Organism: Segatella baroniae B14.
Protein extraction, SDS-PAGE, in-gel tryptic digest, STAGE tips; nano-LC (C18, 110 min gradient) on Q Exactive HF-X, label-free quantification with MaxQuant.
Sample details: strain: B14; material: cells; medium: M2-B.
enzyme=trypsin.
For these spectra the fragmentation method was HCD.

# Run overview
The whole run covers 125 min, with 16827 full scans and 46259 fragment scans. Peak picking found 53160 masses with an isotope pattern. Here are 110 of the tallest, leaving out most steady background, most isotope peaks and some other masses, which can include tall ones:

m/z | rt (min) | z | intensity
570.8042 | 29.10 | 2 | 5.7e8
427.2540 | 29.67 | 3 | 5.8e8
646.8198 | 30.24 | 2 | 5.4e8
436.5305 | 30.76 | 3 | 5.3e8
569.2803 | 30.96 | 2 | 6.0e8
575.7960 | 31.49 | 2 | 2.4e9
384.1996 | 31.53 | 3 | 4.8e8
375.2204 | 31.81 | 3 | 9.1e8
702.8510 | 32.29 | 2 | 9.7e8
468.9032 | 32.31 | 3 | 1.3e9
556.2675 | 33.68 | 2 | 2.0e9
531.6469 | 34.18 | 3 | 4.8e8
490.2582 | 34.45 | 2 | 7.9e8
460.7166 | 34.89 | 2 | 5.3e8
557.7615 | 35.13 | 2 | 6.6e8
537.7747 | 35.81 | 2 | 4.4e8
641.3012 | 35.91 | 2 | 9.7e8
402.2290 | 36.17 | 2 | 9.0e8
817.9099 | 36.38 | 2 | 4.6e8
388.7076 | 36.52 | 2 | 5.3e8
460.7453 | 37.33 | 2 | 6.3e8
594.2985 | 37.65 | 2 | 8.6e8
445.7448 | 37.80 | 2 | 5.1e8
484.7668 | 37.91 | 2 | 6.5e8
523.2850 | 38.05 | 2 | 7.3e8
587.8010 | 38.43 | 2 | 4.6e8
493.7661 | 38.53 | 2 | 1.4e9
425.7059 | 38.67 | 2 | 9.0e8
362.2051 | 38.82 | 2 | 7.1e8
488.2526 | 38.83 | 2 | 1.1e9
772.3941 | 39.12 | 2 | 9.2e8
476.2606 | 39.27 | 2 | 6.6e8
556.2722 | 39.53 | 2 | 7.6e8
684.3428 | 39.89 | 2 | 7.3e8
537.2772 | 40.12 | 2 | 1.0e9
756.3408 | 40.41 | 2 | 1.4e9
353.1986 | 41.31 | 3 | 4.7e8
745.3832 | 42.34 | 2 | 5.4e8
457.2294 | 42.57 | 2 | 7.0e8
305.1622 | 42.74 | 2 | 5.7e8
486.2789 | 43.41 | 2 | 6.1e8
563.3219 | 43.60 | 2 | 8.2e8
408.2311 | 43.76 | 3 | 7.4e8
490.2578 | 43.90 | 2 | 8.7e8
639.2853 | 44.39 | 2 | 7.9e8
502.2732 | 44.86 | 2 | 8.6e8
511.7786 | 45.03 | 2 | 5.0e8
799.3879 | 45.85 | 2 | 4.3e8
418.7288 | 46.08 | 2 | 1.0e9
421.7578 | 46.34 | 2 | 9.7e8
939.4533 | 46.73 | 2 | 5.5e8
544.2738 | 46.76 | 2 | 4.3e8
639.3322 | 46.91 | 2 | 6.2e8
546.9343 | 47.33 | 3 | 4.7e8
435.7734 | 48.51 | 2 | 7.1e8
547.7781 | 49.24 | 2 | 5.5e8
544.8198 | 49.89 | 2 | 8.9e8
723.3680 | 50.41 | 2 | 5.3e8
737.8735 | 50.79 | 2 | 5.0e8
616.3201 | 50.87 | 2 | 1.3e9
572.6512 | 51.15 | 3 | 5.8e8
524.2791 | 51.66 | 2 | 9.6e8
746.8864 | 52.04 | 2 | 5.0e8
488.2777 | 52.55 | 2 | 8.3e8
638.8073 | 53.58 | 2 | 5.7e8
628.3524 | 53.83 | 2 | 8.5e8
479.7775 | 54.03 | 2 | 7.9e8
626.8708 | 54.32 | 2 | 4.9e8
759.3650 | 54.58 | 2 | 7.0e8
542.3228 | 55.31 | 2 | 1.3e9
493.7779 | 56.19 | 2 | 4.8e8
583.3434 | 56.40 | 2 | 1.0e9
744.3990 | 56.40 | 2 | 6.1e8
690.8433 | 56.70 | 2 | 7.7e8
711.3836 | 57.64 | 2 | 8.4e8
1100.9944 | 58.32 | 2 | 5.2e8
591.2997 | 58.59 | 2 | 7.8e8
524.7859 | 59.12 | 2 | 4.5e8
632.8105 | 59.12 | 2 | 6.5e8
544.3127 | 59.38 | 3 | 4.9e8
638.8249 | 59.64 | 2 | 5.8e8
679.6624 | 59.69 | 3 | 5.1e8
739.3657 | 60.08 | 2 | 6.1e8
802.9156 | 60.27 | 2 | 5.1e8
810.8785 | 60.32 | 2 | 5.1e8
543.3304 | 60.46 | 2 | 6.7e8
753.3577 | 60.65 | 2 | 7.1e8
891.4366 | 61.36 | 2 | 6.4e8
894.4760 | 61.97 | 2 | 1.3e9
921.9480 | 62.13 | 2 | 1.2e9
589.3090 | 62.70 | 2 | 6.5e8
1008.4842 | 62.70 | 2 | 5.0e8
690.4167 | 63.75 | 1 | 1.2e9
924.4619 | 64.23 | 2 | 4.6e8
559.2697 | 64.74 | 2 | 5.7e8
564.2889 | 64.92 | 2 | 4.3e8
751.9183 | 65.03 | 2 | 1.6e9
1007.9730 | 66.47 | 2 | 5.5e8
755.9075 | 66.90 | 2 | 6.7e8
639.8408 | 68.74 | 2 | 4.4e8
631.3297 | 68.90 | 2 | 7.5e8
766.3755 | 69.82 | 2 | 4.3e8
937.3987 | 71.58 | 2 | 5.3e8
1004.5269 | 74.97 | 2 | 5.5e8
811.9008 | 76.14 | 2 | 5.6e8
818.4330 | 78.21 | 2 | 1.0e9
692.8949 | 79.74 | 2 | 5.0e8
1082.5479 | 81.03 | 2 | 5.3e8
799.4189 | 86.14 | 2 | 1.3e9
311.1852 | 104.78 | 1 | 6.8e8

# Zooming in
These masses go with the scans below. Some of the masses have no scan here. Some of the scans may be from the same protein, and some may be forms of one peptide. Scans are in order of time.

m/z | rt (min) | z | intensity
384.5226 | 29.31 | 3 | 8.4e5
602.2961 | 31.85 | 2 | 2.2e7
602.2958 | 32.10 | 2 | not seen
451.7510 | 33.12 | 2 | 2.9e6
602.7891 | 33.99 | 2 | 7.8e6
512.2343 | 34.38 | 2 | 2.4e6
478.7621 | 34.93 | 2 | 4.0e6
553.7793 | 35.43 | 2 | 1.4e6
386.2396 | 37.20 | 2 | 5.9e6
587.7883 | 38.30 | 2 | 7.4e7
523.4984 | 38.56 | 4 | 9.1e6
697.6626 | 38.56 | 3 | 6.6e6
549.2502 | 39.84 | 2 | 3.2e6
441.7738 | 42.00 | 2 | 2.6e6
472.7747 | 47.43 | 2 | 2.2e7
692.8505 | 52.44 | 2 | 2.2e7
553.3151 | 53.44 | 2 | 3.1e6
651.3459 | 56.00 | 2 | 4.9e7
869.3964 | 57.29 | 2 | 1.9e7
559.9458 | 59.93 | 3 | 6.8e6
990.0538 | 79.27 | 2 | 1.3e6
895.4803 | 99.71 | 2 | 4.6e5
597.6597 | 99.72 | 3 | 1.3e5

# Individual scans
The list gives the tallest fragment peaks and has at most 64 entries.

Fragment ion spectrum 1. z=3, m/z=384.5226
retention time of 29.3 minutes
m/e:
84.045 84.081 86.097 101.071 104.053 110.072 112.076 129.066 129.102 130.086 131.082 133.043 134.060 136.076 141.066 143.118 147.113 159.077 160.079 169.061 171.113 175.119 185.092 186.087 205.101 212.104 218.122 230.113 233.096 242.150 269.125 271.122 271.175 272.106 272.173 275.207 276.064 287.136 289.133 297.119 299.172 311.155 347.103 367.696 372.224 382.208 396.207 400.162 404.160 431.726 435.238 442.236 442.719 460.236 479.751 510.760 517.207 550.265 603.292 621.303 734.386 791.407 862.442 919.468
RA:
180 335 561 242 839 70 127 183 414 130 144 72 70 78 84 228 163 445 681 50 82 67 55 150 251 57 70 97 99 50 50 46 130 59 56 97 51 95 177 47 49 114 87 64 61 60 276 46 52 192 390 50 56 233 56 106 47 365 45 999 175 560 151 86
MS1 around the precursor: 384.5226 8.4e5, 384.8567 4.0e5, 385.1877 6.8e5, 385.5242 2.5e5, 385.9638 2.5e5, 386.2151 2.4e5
Possible sequences: {"MTGAGLADC(+57.02)KK": "almost certain, 99%"}
Source protein: Elongation factor Ts (tsf, D8DZY5, Segatella baroniae)
Marked peaks: 147.11 y1, 275.21 y2, 435.24 y3, 218.12 y3^2, 550.27 y4, 621.30 y5, 311.16 y5^2, 734.39 y6, 367.70 y6^2, 791.41 y7, 396.21 y7^2, 862.44 y8, 431.73 y8^2, 919.47 y9, 460.24 y9^2, 510.76 y10^2, 233.10 b2, 129.10 y1-H2O, 130.09 y1-NH3, 603.29 y5-H2O, 272.11 b3-H2O, 400.16 b5-H2O, 205.10 a2, 101.07 internal GA-CO, 129.07 internal GA, 131.08 internal TG-CO, 141.07 internal TG-H2O, 143.12 internal GL-CO, 159.08 internal TG, 171.11 internal GL, 186.09 internal GAG, 212.10 internal TGA-H2O, 230.11 internal TGA, 242.15 internal AGL, 276.06 internal DC(+57.02), 287.14 internal TGAG, 289.13 internal C(+57.02)K, 299.17 internal GAGL, 347.10 internal ADC(+57.02), 404.16 internal DC(+57.02)K, 84.08 imm. K-NH3, 86.10 imm. L/I, 104.05 imm. M, 133.04 imm. C(cam)

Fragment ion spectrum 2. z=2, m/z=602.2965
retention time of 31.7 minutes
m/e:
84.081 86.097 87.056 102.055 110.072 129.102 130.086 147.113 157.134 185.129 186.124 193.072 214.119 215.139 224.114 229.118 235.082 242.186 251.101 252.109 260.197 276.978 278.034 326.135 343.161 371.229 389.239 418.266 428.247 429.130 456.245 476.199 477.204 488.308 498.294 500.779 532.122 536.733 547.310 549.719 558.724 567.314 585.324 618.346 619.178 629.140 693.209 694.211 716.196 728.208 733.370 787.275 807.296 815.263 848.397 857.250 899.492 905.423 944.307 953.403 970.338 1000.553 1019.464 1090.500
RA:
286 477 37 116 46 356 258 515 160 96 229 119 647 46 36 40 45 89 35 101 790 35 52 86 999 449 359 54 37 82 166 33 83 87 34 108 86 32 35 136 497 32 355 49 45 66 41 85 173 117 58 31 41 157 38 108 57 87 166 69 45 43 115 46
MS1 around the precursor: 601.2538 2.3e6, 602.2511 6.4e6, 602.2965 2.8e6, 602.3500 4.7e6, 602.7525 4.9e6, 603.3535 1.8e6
Possible sequences: {"LANGDDAETAVK": "almost certain, 99%"}
Source protein: Elongation factor Ts (tsf, D8DZY5, Segatella baroniae)
Marked peaks: 147.11 y1, 418.27 y4, 547.31 y5, 618.35 y6, 733.37 y7, 848.40 y8, 905.42 y9, 1019.46 y10, 1090.50 y11, 185.13 b2, 129.10 y1-H2O, 130.09 y1-NH3, 157.13 a2, 84.08 imm. K-NH3, 86.10 imm. L/I, 87.06 imm. N, 102.06 imm. E

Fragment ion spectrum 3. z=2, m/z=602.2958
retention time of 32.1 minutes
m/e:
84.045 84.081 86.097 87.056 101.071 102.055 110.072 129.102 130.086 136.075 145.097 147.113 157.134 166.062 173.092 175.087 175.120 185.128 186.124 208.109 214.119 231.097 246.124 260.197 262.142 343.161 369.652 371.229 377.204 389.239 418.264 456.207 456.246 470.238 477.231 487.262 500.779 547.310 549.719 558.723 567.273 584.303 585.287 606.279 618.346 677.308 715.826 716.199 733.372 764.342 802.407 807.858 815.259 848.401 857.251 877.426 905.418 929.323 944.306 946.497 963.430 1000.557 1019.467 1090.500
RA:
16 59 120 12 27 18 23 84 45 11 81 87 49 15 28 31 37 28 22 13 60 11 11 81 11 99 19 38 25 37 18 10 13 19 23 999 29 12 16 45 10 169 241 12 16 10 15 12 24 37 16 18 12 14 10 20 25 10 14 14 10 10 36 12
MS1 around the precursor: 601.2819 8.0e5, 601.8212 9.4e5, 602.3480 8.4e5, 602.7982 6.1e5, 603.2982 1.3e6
Same precursor as scan 2 and at about the same time. Recurring here: that scan's y4, y5, y6, y7, y8, y9, y10 and y11.
Possible sequences: {"LANGDDAETAVK": "almost certain, 99%"}
Source protein: Elongation factor Ts (tsf, D8DZY5, Segatella baroniae)
Marked peaks: 147.11 y1, 418.26 y4, 547.31 y5, 618.35 y6, 733.37 y7, 848.40 y8, 905.42 y9, 1019.47 y10, 1090.50 y11, 185.13 b2, 129.10 y1-H2O, 130.09 y1-NH3, 157.13 a2, 84.05 imm. E-H2O, 84.08 imm. K-NH3, 86.10 imm. L/I, 87.06 imm. N, 102.06 imm. E

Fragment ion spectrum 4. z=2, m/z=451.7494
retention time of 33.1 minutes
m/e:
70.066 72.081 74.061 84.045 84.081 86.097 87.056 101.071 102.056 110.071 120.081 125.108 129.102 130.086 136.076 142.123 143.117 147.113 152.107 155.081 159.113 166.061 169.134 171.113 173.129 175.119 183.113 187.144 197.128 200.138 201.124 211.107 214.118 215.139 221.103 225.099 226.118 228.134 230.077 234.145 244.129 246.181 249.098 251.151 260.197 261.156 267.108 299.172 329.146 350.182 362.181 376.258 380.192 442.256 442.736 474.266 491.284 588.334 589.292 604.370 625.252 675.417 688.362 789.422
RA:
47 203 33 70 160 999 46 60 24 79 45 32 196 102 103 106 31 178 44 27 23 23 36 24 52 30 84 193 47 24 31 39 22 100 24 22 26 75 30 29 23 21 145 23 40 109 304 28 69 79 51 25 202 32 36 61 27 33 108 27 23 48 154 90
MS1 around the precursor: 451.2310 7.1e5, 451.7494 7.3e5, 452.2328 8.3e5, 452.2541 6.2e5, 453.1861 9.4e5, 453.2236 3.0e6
Possible sequences: {"LTVDNVNK": "almost certain, 99%"}
Source protein: Putative lipoprotein (PBR_0582, D8DXS5, Segatella baroniae)
Marked peaks: 147.11 y1, 261.16 y2, 474.27 y4, 589.29 y5, 688.36 y6, 215.14 b2, 129.10 y1-H2O, 130.09 y1-NH3, 244.13 y2-NH3, 197.13 b2-H2O, 187.14 a2, 173.13 internal TV-CO, 183.11 internal TV-H2O, 201.12 internal TV, 214.12 internal NV, 230.08 internal DN, 329.15 internal VDN, 72.08 imm. V, 74.06 imm. T, 84.08 imm. K-NH3, 86.10 imm. L/I, 87.06 imm. N

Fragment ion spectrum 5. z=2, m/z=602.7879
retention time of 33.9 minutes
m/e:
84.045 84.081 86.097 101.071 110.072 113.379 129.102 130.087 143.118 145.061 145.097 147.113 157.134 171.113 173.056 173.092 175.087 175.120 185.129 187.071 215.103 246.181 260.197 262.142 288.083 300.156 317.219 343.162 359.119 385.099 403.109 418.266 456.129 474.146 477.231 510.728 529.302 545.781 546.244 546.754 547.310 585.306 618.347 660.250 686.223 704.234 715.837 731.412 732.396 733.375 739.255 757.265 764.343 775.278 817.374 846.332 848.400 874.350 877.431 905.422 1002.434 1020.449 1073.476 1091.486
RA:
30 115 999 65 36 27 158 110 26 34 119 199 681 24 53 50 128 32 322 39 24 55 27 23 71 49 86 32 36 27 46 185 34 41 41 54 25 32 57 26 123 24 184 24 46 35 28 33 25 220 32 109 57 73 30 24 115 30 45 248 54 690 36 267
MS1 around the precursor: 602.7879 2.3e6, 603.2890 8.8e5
Relative to scan 2, the neutral mass is about 0.98 Da heavier. The peaks in common include that scan's b2, y1, y4, y5, y6, y7, y8 and y9. Shifted by that mass: scan 2's y10 to 1020.45, y11 to 1091.49.
Possible sequences: {"LAN(+0.98)GDDAETAVK": "almost certain, 99%"}
Source protein: Elongation factor Ts (tsf, D8DZY5, Segatella baroniae)
Marked peaks: 147.11 y1, 246.18 y2, 317.22 y3, 418.27 y4, 547.31 y5, 618.35 y6, 733.38 y7, 848.40 y8, 905.42 y9, 1020.45 y10, 510.73 y10^2, 1091.49 y11, 546.24 y11^2, 185.13 b2, 300.16 b3, 129.10 y1-H2O, 130.09 y1-NH3, 529.30 y5-H2O, 1002.43 y10-H2O, 1073.48 y11-H2O, 157.13 a2, 143.12 internal AV-CO, 145.06 internal N(+0.98)G-CO, 145.10 internal TA-CO, 171.11 internal AV, 173.06 internal N(+0.98)G, 173.09 internal TA, 187.07 internal AN(+0.98), 288.08 internal N(+0.98)GD, 359.12 internal AN(+0.98)GD, 403.11 internal N(+0.98)GDD, 84.05 imm. E-H2O, 84.08 imm. K-NH3, 86.10 imm. L/I

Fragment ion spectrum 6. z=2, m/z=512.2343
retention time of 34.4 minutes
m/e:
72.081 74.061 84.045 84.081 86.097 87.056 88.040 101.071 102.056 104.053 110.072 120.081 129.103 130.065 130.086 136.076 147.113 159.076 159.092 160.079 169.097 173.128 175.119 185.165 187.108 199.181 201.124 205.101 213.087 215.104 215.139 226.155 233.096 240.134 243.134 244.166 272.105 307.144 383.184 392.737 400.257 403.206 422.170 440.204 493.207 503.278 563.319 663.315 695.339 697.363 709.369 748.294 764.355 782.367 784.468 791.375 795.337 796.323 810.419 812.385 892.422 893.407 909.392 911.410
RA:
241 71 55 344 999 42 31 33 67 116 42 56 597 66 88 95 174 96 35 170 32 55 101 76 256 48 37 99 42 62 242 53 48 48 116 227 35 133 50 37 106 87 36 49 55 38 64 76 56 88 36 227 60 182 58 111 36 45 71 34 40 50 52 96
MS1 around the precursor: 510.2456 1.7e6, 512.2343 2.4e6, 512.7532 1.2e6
Against scan 1, this peptide measures about 128.09 Da lighter. The peaks in common include that scan's b2 and y1. Moved by the same mass: scan 1's y3 to 307.14 (y2 here), y4 to 422.17 (y3 here), y5 to 493.21 (y4 here), y7 to 663.32 (y6 here), y9 to 791.38 (y8 here).
Possible sequences: {"MTGAGLADC(+57.02)K": "almost certain, 99%"}
Source protein: Elongation factor Ts (tsf, D8DZY5, Segatella baroniae)
Marked peaks: 147.11 y1, 307.14 y2, 422.17 y3, 493.21 y4, 663.32 y6, 791.38 y8, 892.42 y9, 233.10 b2, 129.10 y1-H2O, 130.09 y1-NH3, 272.11 b3-H2O, 205.10 a2, 74.06 imm. T, 84.08 imm. K-NH3, 86.10 imm. L/I, 88.04 imm. D, 104.05 imm. M

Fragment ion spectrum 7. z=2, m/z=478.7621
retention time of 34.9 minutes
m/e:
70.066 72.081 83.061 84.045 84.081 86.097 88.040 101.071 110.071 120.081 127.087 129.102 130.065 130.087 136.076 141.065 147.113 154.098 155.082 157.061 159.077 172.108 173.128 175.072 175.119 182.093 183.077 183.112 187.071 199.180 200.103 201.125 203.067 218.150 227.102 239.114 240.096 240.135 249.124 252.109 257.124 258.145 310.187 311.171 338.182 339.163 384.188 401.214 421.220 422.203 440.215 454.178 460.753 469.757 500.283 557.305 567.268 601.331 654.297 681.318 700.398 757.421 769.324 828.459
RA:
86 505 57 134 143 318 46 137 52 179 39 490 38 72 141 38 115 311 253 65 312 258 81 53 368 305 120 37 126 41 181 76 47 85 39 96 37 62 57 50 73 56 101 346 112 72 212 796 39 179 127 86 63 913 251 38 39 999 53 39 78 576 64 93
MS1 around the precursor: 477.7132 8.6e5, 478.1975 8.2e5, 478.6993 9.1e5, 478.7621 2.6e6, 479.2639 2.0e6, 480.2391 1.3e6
Possible sequences: {"QAGVTVPER": "almost certain, 99%"}
Source protein: Putative lipoprotein (PBR_0582, D8DXS5, Segatella baroniae)
Marked peaks: 175.12 y1, 401.21 y3, 500.28 y4, 601.33 y5, 700.40 y6, 757.42 y7, 828.46 y8, 200.10 b2, 257.12 b3, 384.19 y3-NH3, 182.09 b2-H2O, 183.08 b2-NH3, 239.11 b3-H2O, 240.10 b3-NH3, 338.18 b4-H2O, 339.16 b4-NH3, 440.22 b5-NH3, 101.07 a1, 172.11 a2, 469.76 prec-H2O^2, 173.13 internal VT-CO, 183.11 internal VT-H2O, 201.13 internal VT, 227.10 internal PE, 240.14 internal GVT-H2O, 258.15 internal GVT, 70.07 imm. P, 72.08 imm. V, 84.05 imm. E-H2O

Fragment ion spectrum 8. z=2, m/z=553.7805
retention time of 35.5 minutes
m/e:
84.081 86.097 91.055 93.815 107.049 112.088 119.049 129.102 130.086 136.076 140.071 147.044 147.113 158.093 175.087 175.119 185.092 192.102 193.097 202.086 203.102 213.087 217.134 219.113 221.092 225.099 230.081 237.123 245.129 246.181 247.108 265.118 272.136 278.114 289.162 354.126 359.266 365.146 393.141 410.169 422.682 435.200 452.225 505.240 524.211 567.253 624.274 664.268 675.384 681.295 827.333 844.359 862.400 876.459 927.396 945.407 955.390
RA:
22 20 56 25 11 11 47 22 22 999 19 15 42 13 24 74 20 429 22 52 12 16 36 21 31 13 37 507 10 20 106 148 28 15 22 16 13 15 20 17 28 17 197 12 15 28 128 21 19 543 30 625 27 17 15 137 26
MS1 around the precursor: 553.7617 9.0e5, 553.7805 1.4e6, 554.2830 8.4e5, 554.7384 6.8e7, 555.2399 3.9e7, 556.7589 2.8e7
Possible sequences: {"ETSNGC(+57.02)VLVK": "almost certain, 99%"}
Source protein: Elongation factor Ts (tsf, D8DZY5, Segatella baroniae)
Marked peaks: 147.11 y1, 246.18 y2, 359.27 y3, 675.38 y6, 876.46 y8, 129.10 y1-H2O, 130.09 y1-NH3, 213.09 b2-H2O, 844.36 b8-NH3, 203.10 a2, 84.08 imm. K-NH3, 86.10 imm. L/I
Apparently also in the isolation window: YTYGGDYNR [z=2] - 175.12 y1, 265.12 b2, 289.16 y2, 452.23 y3, 567.25 y4, 624.27 y5, 681.30 y6, 945.41 y8

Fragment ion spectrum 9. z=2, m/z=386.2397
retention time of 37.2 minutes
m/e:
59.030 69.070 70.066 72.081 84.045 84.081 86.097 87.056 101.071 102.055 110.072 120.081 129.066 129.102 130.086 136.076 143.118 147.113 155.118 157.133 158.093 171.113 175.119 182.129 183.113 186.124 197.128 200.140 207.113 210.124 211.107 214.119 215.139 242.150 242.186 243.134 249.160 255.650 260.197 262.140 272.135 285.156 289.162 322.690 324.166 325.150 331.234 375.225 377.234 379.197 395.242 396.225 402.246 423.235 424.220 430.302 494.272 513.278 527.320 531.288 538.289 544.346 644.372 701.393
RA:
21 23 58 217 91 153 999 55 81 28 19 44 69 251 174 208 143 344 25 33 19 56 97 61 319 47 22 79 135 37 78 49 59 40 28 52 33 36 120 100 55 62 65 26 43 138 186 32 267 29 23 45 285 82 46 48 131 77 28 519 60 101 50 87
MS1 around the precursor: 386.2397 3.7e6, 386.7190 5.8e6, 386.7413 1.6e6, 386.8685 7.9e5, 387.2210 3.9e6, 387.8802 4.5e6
Possible sequences: {"QVNVALK": "almost certain, 99%"}
Source protein: Elongation factor Ts (tsf, D8DZY5, Segatella baroniae)
Marked peaks: 147.11 y1, 260.20 y2, 331.23 y3, 430.30 y4, 544.35 y5, 129.10 y1-H2O, 130.09 y1-NH3, 242.19 y2-H2O, 527.32 y5-NH3, 210.12 b2-H2O, 211.11 b2-NH3, 324.17 b3-H2O, 325.15 b3-NH3, 423.24 b4-H2O, 424.22 b4-NH3, 494.27 b5-H2O, 101.07 a1, 200.14 a2, 377.23 prec-H2O^2, 143.12 internal VA-CO, 171.11 internal VA, 186.12 internal VN-CO, 214.12 internal VN, 285.16 internal NVA, 72.08 imm. V, 84.05 imm. Q-NH3, 84.08 imm. K-NH3, 86.10 imm. L/I, 87.06 imm. N
Apparently also in the isolation window: AGIEINR [z=2] - 129.07 b2, 175.12 y1, 242.15 b3, 289.16 y2, 402.25 y3, 531.29 y4, 644.37 y5, 701.39 y6

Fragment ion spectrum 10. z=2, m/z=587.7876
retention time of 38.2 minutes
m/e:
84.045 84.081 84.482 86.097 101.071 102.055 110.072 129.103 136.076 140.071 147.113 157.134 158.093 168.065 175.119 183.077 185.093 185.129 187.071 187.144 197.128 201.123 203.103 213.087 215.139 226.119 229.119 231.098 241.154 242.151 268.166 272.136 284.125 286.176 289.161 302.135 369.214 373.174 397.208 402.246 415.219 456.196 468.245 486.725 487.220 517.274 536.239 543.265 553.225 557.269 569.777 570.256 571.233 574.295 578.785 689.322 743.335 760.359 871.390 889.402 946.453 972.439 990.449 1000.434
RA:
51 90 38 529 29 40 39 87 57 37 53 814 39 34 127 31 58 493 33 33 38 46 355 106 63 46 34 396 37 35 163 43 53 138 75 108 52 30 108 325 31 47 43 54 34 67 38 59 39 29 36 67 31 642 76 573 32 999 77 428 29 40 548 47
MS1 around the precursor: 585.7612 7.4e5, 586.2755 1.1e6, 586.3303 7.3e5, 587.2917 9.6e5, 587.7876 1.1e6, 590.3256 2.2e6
Possible sequences: {"ALTEADGDLNR": "almost certain, 99%"}
Source protein: Elongation factor Ts (tsf, D8DZY5, Segatella baroniae)
Marked peaks: 175.12 y1, 289.16 y2, 402.25 y3, 517.27 y4, 574.30 y5, 689.32 y6, 760.36 y7, 889.40 y8, 990.45 y9, 185.13 b2, 286.18 b3, 415.22 b4, 158.09 y1-NH3, 272.14 y2-NH3, 557.27 y5-NH3, 743.34 y7-NH3, 871.39 y8-H2O, 972.44 y9-H2O, 486.73 y9-H2O^2, 487.22 y9-NH3^2, 543.27 y10-H2O^2, 268.17 b3-H2O, 397.21 b4-H2O, 468.25 b5-H2O, 157.13 a2, 578.79 prec-H2O^2, 187.07 internal AD, 187.14 internal LT-CO, 197.13 internal LT-H2O, 201.12 internal DL-CO, 203.10 internal TE-CO, 213.09 internal TE-H2O, 215.14 internal LT, 229.12 internal DL, 231.10 internal TE, 284.13 internal TEA-H2O, 302.14 internal TEA, 84.05 imm. E-H2O, 86.10 imm. L/I, 102.06 imm. E

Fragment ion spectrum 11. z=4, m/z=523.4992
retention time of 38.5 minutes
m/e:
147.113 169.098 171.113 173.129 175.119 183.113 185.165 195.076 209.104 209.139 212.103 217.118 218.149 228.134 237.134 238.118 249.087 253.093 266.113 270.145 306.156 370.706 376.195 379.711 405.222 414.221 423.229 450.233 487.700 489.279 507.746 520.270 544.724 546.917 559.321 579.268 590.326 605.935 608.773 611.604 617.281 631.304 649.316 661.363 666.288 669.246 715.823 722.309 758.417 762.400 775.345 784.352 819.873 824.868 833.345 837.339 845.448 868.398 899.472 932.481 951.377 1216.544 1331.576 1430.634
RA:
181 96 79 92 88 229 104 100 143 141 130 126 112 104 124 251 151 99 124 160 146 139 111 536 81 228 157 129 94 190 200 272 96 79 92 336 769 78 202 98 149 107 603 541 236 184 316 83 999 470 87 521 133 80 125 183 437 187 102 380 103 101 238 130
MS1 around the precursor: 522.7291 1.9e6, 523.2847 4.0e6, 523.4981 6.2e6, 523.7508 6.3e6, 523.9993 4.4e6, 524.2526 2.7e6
Possible sequences: {"AGINPAHVDSDDHIESNTAK": "almost certain, 99%"}
Source protein: Elongation factor Ts (tsf, D8DZY5, Segatella baroniae)
Marked peaks: 147.11 y1, 218.15 y2, 520.27 y5, 649.32 y6, 762.40 y7, 450.23 y8^2, 507.75 y9^2, 1216.54 y11, 608.77 y11^2, 1331.58 y12, 666.29 y12^2, 1430.63 y13, 715.82 y13^2, 784.35 y14^2, 819.87 y15^2, 546.92 y15^3, 868.40 y16^2, 579.27 y16^3, 617.28 y17^3, 631.30 y6-H2O, 775.35 y14-H2O^2, 306.16 internal PAH, 405.22 internal PAHV
Apparently also in the isolation window: LSSPATLNSR [z=2] - 175.12 y1, 376.20 y3, 489.28 y4, 590.33 y5, 661.36 y6, 758.42 y7, 845.45 y8, 932.48 y9

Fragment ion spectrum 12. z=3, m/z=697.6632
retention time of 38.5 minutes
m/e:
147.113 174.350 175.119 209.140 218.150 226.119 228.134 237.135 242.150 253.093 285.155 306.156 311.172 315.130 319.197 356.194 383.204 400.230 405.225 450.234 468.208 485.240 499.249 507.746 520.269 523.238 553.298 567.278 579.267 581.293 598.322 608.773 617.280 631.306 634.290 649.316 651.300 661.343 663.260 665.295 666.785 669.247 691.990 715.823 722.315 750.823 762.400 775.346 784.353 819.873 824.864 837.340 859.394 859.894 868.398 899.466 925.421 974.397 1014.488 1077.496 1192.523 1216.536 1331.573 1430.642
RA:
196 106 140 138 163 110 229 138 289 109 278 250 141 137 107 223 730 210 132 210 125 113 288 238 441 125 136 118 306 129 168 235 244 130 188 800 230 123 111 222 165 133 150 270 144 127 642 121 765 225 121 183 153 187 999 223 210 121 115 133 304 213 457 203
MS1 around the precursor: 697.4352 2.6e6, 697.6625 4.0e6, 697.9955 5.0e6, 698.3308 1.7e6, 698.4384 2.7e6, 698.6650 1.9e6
Same neutral mass as scan 11, in a different charge state and at about the same time. Recurring here: scan 11's y11^2, y12, y13, y13^2, y14^2, y15^2, y16^2 and y17^3.
Possible sequences: {"AGINPAHVDSDDHIESNTAK": "almost certain, 99%"}
Source protein: Elongation factor Ts (tsf, D8DZY5, Segatella baroniae)
Marked peaks: 147.11 y1, 218.15 y2, 319.20 y3, 520.27 y5, 649.32 y6, 762.40 y7, 899.47 y8, 450.23 y8^2, 1014.49 y9, 507.75 y9^2, 1216.54 y11, 608.77 y11^2, 1331.57 y12, 1430.64 y13, 715.82 y13^2, 784.35 y14^2, 819.87 y15^2, 868.40 y16^2, 925.42 y17^2, 617.28 y17^3, 242.15 b3, 356.19 b4, 661.34 b7, 1077.50 b11, 1192.52 b12, 665.30 b13^2, 631.31 y6-H2O, 775.35 y14-H2O^2, 859.39 y16-H2O^2, 691.99 prec-NH3^3, 209.14 internal HV-CO, 228.13 internal IN, 237.14 internal HV, 253.09 internal DH, 285.16 internal GIN, 306.16 internal PAH, 405.23 internal PAHV, 859.89 y16-H2O^2 iso1

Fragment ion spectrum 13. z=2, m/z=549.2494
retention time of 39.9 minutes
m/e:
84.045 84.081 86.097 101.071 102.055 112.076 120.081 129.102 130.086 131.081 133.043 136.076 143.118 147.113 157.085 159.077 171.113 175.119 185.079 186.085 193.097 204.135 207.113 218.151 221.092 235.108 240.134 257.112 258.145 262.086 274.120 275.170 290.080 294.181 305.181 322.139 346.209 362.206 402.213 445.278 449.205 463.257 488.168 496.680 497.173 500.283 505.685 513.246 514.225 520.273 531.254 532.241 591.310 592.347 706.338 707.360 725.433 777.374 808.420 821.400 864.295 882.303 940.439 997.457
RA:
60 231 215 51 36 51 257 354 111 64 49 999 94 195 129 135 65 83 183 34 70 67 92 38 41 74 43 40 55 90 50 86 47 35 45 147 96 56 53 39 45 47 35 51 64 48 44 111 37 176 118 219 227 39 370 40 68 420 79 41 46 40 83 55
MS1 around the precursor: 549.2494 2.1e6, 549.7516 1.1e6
Possible sequences: {"C(+57.02)ETDFVAAGK": "almost certain, 99%"}
Source protein: Elongation factor Ts (tsf, D8DZY5, Segatella baroniae)
Marked peaks: 147.11 y1, 204.14 y2, 275.17 y3, 346.21 y4, 445.28 y5, 592.35 y6, 808.42 y8, 290.08 b2, 129.10 y1-H2O, 130.09 y1-NH3, 258.15 y3-NH3, 133.04 a1, 262.09 a2, 84.05 imm. E-H2O, 84.08 imm. K-NH3, 102.06 imm. E, 120.08 imm. F

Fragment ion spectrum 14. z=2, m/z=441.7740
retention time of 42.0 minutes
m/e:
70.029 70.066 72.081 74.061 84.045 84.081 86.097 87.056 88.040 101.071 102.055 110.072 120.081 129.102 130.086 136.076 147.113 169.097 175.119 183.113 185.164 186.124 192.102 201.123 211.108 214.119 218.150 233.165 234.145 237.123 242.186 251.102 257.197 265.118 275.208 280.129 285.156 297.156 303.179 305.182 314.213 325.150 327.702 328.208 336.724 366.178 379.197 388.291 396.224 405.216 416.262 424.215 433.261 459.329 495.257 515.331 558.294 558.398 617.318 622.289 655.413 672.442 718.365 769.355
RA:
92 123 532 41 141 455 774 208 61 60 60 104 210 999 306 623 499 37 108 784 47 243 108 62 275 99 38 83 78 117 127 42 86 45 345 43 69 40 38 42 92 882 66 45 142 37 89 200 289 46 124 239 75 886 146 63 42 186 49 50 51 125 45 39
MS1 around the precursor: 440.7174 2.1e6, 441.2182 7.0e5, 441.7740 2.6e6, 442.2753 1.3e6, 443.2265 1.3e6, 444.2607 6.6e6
Possible sequences: {"(-17.03)-QVNVALKK": "almost certain, 99%"}
Source protein: Elongation factor Ts (tsf, D8DZY5, Segatella baroniae)
Marked peaks: 147.11 y1, 275.21 y2, 388.29 y3, 459.33 y4, 558.40 y5, 672.44 y6, 336.72 y6^2, 211.11 b2, 325.15 b3, 424.22 b4, 495.26 b5, 129.10 y1-H2O, 130.09 y1-NH3, 257.20 y2-H2O, 655.41 y6-NH3, 328.21 y6-NH3^2, 84.05 a1, 183.11 a2, 297.16 a3, 396.22 a4, 433.26 prec-NH3^2, 186.12 internal VN-CO, 214.12 internal VN, 242.19 internal LK, 285.16 internal NVA, 72.08 imm. V, 84.08 imm. K-NH3, 86.10 imm. L/I, 87.06 imm. N, 101.07 imm. Q

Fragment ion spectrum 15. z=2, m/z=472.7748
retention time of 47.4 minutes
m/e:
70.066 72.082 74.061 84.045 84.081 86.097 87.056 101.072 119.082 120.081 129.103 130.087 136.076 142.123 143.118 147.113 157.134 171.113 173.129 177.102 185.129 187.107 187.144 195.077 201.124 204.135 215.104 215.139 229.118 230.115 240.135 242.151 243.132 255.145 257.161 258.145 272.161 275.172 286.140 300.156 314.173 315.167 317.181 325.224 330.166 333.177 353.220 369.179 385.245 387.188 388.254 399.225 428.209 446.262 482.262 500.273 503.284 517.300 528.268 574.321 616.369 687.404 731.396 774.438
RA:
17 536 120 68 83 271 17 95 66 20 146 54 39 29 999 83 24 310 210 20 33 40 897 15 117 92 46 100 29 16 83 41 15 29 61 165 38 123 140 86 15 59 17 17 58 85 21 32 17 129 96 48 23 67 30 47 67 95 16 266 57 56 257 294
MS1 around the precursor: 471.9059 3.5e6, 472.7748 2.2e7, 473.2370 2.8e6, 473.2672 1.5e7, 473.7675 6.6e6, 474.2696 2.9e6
Possible sequences: {"AVSIADIQK": "almost certain, 99%"}
Source protein: Elongation factor Ts (tsf, D8DZY5, Segatella baroniae)
Marked peaks: 147.11 y1, 275.17 y2, 388.25 y3, 503.28 y4, 574.32 y5, 687.40 y6, 774.44 y7, 171.11 b2, 258.15 b3, 129.10 y1-H2O, 130.09 y1-NH3, 257.16 y2-H2O, 240.14 b3-H2O, 353.22 b4-H2O, 143.12 a2, 157.13 internal IA-CO, 173.13 internal SI-CO, 185.13 internal IA, 187.11 internal VS, 201.12 internal SI, 229.12 internal DI, 242.15 internal IQ, 272.16 internal SIA, 300.16 internal IAD, 387.19 internal SIAD, 72.08 imm. V, 84.05 imm. Q-NH3, 84.08 imm. K-NH3, 86.10 imm. L/I, 101.07 imm. Q
Apparently also in the isolation window: TIDVALEGK [z=2] - 204.14 y2, 215.14 b2, 330.17 b3, 333.18 y3, 446.26 y4, 500.27 b5, 517.30 y5, 616.37 y6, 731.40 y7

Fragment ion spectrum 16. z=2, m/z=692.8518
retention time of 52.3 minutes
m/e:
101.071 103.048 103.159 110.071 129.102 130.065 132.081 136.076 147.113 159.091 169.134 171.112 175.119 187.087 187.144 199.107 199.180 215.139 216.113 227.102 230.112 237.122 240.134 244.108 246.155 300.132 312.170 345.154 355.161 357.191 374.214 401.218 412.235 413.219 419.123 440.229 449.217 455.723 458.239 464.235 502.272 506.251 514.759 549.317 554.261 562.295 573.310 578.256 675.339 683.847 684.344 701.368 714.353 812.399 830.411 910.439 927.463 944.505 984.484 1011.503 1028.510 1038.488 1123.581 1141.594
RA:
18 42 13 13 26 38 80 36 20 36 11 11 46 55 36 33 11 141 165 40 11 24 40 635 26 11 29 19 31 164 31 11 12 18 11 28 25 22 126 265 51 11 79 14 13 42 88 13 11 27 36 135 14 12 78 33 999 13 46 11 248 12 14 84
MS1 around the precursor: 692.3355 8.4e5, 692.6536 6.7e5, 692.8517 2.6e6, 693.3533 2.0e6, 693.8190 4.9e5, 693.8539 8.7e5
Possible sequences: {"GWLTPEQAQQAR": "almost certain, 99%"}
Source protein: Elongation factor Ts (tsf, D8DZY5, Segatella baroniae)
Marked peaks: 175.12 y1, 246.16 y2, 374.21 y3, 502.27 y4, 573.31 y5, 701.37 y6, 830.41 y7, 927.46 y8, 464.24 y8^2, 1028.51 y9, 514.76 y9^2, 1141.59 y10, 244.11 b2, 357.19 b3, 458.24 b4, 812.40 b7, 910.44 y8-NH3, 455.72 y8-NH3^2, 506.25 y9-NH3^2, 1123.58 y10-H2O, 562.30 y10-H2O^2, 440.23 b4-H2O, 216.11 a2, 683.85 prec-H2O^2, 171.11 internal TP-CO, 187.14 internal LT-CO, 199.11 internal TP, 215.14 internal LT, 227.10 internal PE, 355.16 internal PEQ, 401.22 internal WLT, 101.07 imm. Q, 159.09 imm. W, 684.34 prec-H2O^2 iso1

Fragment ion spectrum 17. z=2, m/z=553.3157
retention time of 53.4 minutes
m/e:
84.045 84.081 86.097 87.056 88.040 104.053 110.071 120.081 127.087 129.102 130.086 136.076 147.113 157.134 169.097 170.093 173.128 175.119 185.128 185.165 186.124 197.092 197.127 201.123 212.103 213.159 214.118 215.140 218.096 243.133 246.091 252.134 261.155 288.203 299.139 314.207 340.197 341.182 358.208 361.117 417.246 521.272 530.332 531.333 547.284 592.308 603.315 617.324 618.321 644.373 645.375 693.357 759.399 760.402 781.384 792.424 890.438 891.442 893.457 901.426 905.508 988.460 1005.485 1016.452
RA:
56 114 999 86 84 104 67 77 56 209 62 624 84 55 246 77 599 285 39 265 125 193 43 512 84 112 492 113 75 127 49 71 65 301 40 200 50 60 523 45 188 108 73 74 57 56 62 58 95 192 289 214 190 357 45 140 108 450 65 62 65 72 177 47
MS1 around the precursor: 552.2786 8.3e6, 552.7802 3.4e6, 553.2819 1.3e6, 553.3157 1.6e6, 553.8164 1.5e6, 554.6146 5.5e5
Possible sequences: {"SLLVTAYPNK": "almost certain, 99%"}
Source protein: Putative lipoprotein (PBR_0582, D8DXS5, Segatella baroniae)
Marked peaks: 147.11 y1, 261.16 y2, 358.21 y3, 521.27 y4, 592.31 y5, 693.36 y6, 792.42 y7, 905.51 y8, 201.12 b2, 314.21 b3, 129.10 y1-H2O, 130.09 y1-NH3, 340.20 y3-H2O, 341.18 y3-NH3, 173.13 a2, 185.17 internal LV-CO, 212.10 internal PN, 213.16 internal LV, 84.08 imm. K-NH3, 86.10 imm. L/I, 87.06 imm. N, 136.08 imm. Y
Apparently also in the isolation window: VNMDNIEIR [z=2] - 175.12 y1, 214.12 b2, 288.20 y2, 417.25 y3, 530.33 y4, 644.37 y5, 759.40 y6, 890.44 y7

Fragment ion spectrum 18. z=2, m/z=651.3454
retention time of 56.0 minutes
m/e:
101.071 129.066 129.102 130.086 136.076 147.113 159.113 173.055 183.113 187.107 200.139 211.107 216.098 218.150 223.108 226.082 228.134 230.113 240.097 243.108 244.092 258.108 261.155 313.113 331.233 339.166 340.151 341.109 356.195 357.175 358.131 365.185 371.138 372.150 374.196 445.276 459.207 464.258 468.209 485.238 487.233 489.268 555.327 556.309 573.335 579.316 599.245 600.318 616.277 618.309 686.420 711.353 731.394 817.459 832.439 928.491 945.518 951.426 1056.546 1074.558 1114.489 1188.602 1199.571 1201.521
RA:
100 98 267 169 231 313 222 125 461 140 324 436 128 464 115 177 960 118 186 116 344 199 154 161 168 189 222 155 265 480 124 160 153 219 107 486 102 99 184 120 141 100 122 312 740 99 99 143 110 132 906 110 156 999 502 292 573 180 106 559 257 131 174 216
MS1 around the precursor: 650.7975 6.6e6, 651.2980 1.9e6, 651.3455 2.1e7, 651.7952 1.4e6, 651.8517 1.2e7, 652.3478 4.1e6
Possible sequences: {"LNEQMIQNIAK": "almost certain, 99%"}
Source protein: Elongation factor Ts (tsf, D8DZY5, Segatella baroniae)
Marked peaks: 147.11 y1, 218.15 y2, 331.23 y3, 445.28 y4, 573.34 y5, 686.42 y6, 817.46 y7, 945.52 y8, 1074.56 y9, 1188.60 y10, 228.13 b2, 357.18 b3, 485.24 b4, 616.28 b5, 129.10 y1-H2O, 130.09 y1-NH3, 556.31 y5-NH3, 928.49 y8-NH3, 1056.55 y9-H2O, 211.11 b2-NH3, 339.17 b3-H2O, 340.15 b3-NH3, 468.21 b4-NH3, 599.25 b5-NH3, 711.35 b6-H2O, 200.14 a2, 216.10 internal NE-CO, 226.08 internal NE-H2O, 230.11 internal EQ-CO, 240.10 internal EQ-H2O, 243.11 internal QN, 244.09 internal NE, 258.11 internal EQ, 356.20 internal IQN, 372.15 internal NEQ, 487.23 internal MIQN, 101.07 imm. Q

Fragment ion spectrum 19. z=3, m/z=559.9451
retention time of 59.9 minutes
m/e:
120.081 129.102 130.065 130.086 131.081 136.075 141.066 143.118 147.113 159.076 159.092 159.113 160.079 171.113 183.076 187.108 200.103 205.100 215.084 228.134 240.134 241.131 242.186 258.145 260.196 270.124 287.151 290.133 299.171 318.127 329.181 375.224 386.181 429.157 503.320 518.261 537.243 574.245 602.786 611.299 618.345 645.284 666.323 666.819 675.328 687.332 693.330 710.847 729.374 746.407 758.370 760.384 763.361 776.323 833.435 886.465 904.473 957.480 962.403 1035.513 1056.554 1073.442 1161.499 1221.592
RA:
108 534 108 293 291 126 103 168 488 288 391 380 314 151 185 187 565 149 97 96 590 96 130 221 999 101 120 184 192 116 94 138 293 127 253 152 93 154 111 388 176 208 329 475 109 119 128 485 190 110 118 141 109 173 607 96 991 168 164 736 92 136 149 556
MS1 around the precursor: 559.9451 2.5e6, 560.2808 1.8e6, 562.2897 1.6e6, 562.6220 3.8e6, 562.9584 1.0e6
Possible sequences: {"ASVAQWMASQDKDLK": "almost certain, 99%"}
Source protein: Elongation factor Ts (tsf, D8DZY5, Segatella baroniae)
Marked peaks: 147.11 y1, 260.20 y2, 375.22 y3, 503.32 y4, 618.35 y5, 746.41 y6, 833.44 y7, 904.47 y8, 1035.51 y9, 518.26 y9^2, 1221.59 y10, 611.30 y10^2, 675.33 y11^2, 710.85 y12^2, 760.38 y13^2, 159.08 b2, 258.15 b3, 329.18 b4, 129.10 y1-H2O, 130.09 y1-NH3, 242.19 y2-H2O, 729.37 y6-NH3, 886.47 y8-H2O, 602.79 y10-NH3^2, 666.32 y11-H2O^2, 666.82 y11-NH3^2, 141.07 b2-H2O, 240.13 b3-H2O, 131.08 a2, 143.12 internal VA-CO, 159.11 internal SV-CO, 171.11 internal VA, 187.11 internal SV, 200.10 internal AQ, 290.13 internal WM-CO, 299.17 internal VAQ, 318.13 internal WM, 386.18 internal AQW, 159.09 imm. W

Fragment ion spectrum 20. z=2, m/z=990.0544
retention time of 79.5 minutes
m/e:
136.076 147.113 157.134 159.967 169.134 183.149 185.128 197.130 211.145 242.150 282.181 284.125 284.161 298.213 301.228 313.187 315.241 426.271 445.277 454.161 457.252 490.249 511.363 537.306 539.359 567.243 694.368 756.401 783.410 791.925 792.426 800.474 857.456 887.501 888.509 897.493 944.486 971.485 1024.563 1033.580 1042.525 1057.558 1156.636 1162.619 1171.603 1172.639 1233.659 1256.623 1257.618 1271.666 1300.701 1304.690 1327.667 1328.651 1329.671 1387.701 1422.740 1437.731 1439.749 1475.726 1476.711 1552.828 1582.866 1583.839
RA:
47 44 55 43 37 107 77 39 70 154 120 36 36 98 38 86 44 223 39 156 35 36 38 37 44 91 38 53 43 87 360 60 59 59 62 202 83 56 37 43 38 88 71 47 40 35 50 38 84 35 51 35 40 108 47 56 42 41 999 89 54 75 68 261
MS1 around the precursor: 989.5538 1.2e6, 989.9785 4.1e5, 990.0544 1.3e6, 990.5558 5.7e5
Possible sequences: {"LAIQIPADVLSTGLEANPR picked at isotope +1": "almost certain, 99%"}
Source protein: Putative lipoprotein (PBR_0582, D8DXS5, Segatella baroniae)
Marked peaks: 457.25 y4, 756.40 y7, 857.46 y8, 944.49 y9, 1057.56 y10, 1156.64 y11, 1271.67 y12, 1439.75 y14, 1552.83 y15, 897.49 y17^2, 185.13 b2, 298.21 b3, 426.27 b4, 539.36 b5, 157.13 a2, 511.36 a5, 183.15 internal IP-CO, 211.15 internal IP, 242.15 internal IQ, 282.18 internal IPA, 284.13 internal PAD, 313.19 internal AIQ

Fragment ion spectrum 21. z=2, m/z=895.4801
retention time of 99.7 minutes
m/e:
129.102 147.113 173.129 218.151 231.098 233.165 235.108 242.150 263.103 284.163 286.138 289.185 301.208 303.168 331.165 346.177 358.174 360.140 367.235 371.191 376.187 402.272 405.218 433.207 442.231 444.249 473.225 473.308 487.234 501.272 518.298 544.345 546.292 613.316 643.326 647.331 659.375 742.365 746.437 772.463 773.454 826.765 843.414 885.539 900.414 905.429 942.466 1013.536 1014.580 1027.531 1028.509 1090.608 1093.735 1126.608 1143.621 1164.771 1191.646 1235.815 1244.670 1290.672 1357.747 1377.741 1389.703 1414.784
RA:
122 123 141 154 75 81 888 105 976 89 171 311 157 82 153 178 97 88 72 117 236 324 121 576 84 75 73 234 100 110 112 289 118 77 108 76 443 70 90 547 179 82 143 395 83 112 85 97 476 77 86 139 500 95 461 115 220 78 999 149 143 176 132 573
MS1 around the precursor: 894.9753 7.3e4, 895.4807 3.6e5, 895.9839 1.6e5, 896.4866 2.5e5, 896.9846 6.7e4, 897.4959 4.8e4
Possible sequences: {"DFIGLTEEILDAAIAAK": "almost certain, 99%"}
Source protein: Elongation factor Ts (tsf, D8DZY5, Segatella baroniae)
Marked peaks: 147.11 y1, 218.15 y2, 289.19 y3, 402.27 y4, 473.31 y5, 544.35 y6, 659.38 y7, 772.46 y8, 885.54 y9, 1014.58 y10, 1143.62 y11, 1244.67 y12, 1357.75 y13, 1414.78 y14, 263.10 b2, 376.19 b3, 433.21 b4, 546.29 b5, 647.33 b6, 905.43 b8, 129.10 y1-H2O, 1126.61 y11-NH3, 358.17 b3-H2O, 235.11 a2, 518.30 a5, 231.10 internal TE, 360.14 internal TEE, 371.19 internal LDAA, 473.23 internal LTEE

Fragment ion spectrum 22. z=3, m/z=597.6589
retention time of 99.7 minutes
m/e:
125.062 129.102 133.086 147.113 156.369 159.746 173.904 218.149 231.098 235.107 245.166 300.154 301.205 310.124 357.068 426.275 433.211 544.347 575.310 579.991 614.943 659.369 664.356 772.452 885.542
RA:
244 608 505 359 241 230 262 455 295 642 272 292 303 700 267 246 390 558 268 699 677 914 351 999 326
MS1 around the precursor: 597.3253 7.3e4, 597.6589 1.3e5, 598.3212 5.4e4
Possible sequences: {"DFIGLTEEILDAAIAAK picked at isotope +1": "highly likely, 90%"}
Source protein: Elongation factor Ts (tsf, D8DZY5, Segatella baroniae)
Marked peaks: 147.11 y1, 218.15 y2, 544.35 y6, 659.37 y7, 772.45 y8, 885.54 y9, 433.21 b4, 129.10 y1-H2O, 235.11 a2, 231.10 internal TE, 300.15 internal LDA

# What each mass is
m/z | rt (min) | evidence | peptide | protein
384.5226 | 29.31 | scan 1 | MTGAGLADC(+57.02)KK | tsf
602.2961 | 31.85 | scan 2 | LANGDDAETAVK | tsf
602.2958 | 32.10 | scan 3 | LANGDDAETAVK | tsf
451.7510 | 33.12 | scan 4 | LTVDNVNK | Putative lipoprotein (D8DXS5)
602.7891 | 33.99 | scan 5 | LAN(+0.98)GDDAETAVK | tsf
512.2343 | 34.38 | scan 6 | MTGAGLADC(+57.02)K | tsf
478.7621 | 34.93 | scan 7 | QAGVTVPER | Putative lipoprotein (D8DXS5)
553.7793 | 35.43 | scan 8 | ETSNGC(+57.02)VLVK | tsf
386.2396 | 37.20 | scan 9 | QVNVALK | tsf
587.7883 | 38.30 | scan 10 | ALTEADGDLNR | tsf
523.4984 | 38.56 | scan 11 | AGINPAHVDSDDHIESNTAK | tsf
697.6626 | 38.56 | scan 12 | AGINPAHVDSDDHIESNTAK | tsf
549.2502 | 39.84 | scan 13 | C(+57.02)ETDFVAAGK | tsf
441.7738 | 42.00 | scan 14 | (-17.03)-QVNVALKK | tsf
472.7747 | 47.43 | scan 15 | AVSIADIQK | tsf
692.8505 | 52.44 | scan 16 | GWLTPEQAQQAR | tsf
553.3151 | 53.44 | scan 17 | SLLVTAYPNK | Putative lipoprotein (D8DXS5)
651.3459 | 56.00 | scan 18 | LNEQMIQNIAK | tsf
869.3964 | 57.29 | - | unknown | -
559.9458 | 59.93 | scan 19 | ASVAQWMASQDKDLK | tsf
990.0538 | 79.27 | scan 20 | LAIQIPADVLSTGLEANPR picked at isotope +1 | Putative lipoprotein (D8DXS5)
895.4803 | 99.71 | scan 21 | DFIGLTEEILDAAIAAK | tsf
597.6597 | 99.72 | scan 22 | DFIGLTEEILDAAIAAK picked at isotope +1 | tsf

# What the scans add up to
- Scans 1, 2, 3, 5, 6, 8, 9, 10, 11, 12, 13, 14, 15, 16, 18, 19, 21 and 22: 14 peptides of Elongation factor Ts (tsf, D8DZY5, Segatella baroniae). These scans cover residues 2-10, 14-35, 55-64, 77-103, 115-126, 218-257, 271-281 and 306-320 of its 332 residues.
- Scans 4, 7, 17 and 20: 4 peptides of Putative lipoprotein (PBR_0582, D8DXS5, Segatella baroniae). These scans cover residues 41-50, 166-174, 410-417 and 504-522 of its 522 residues.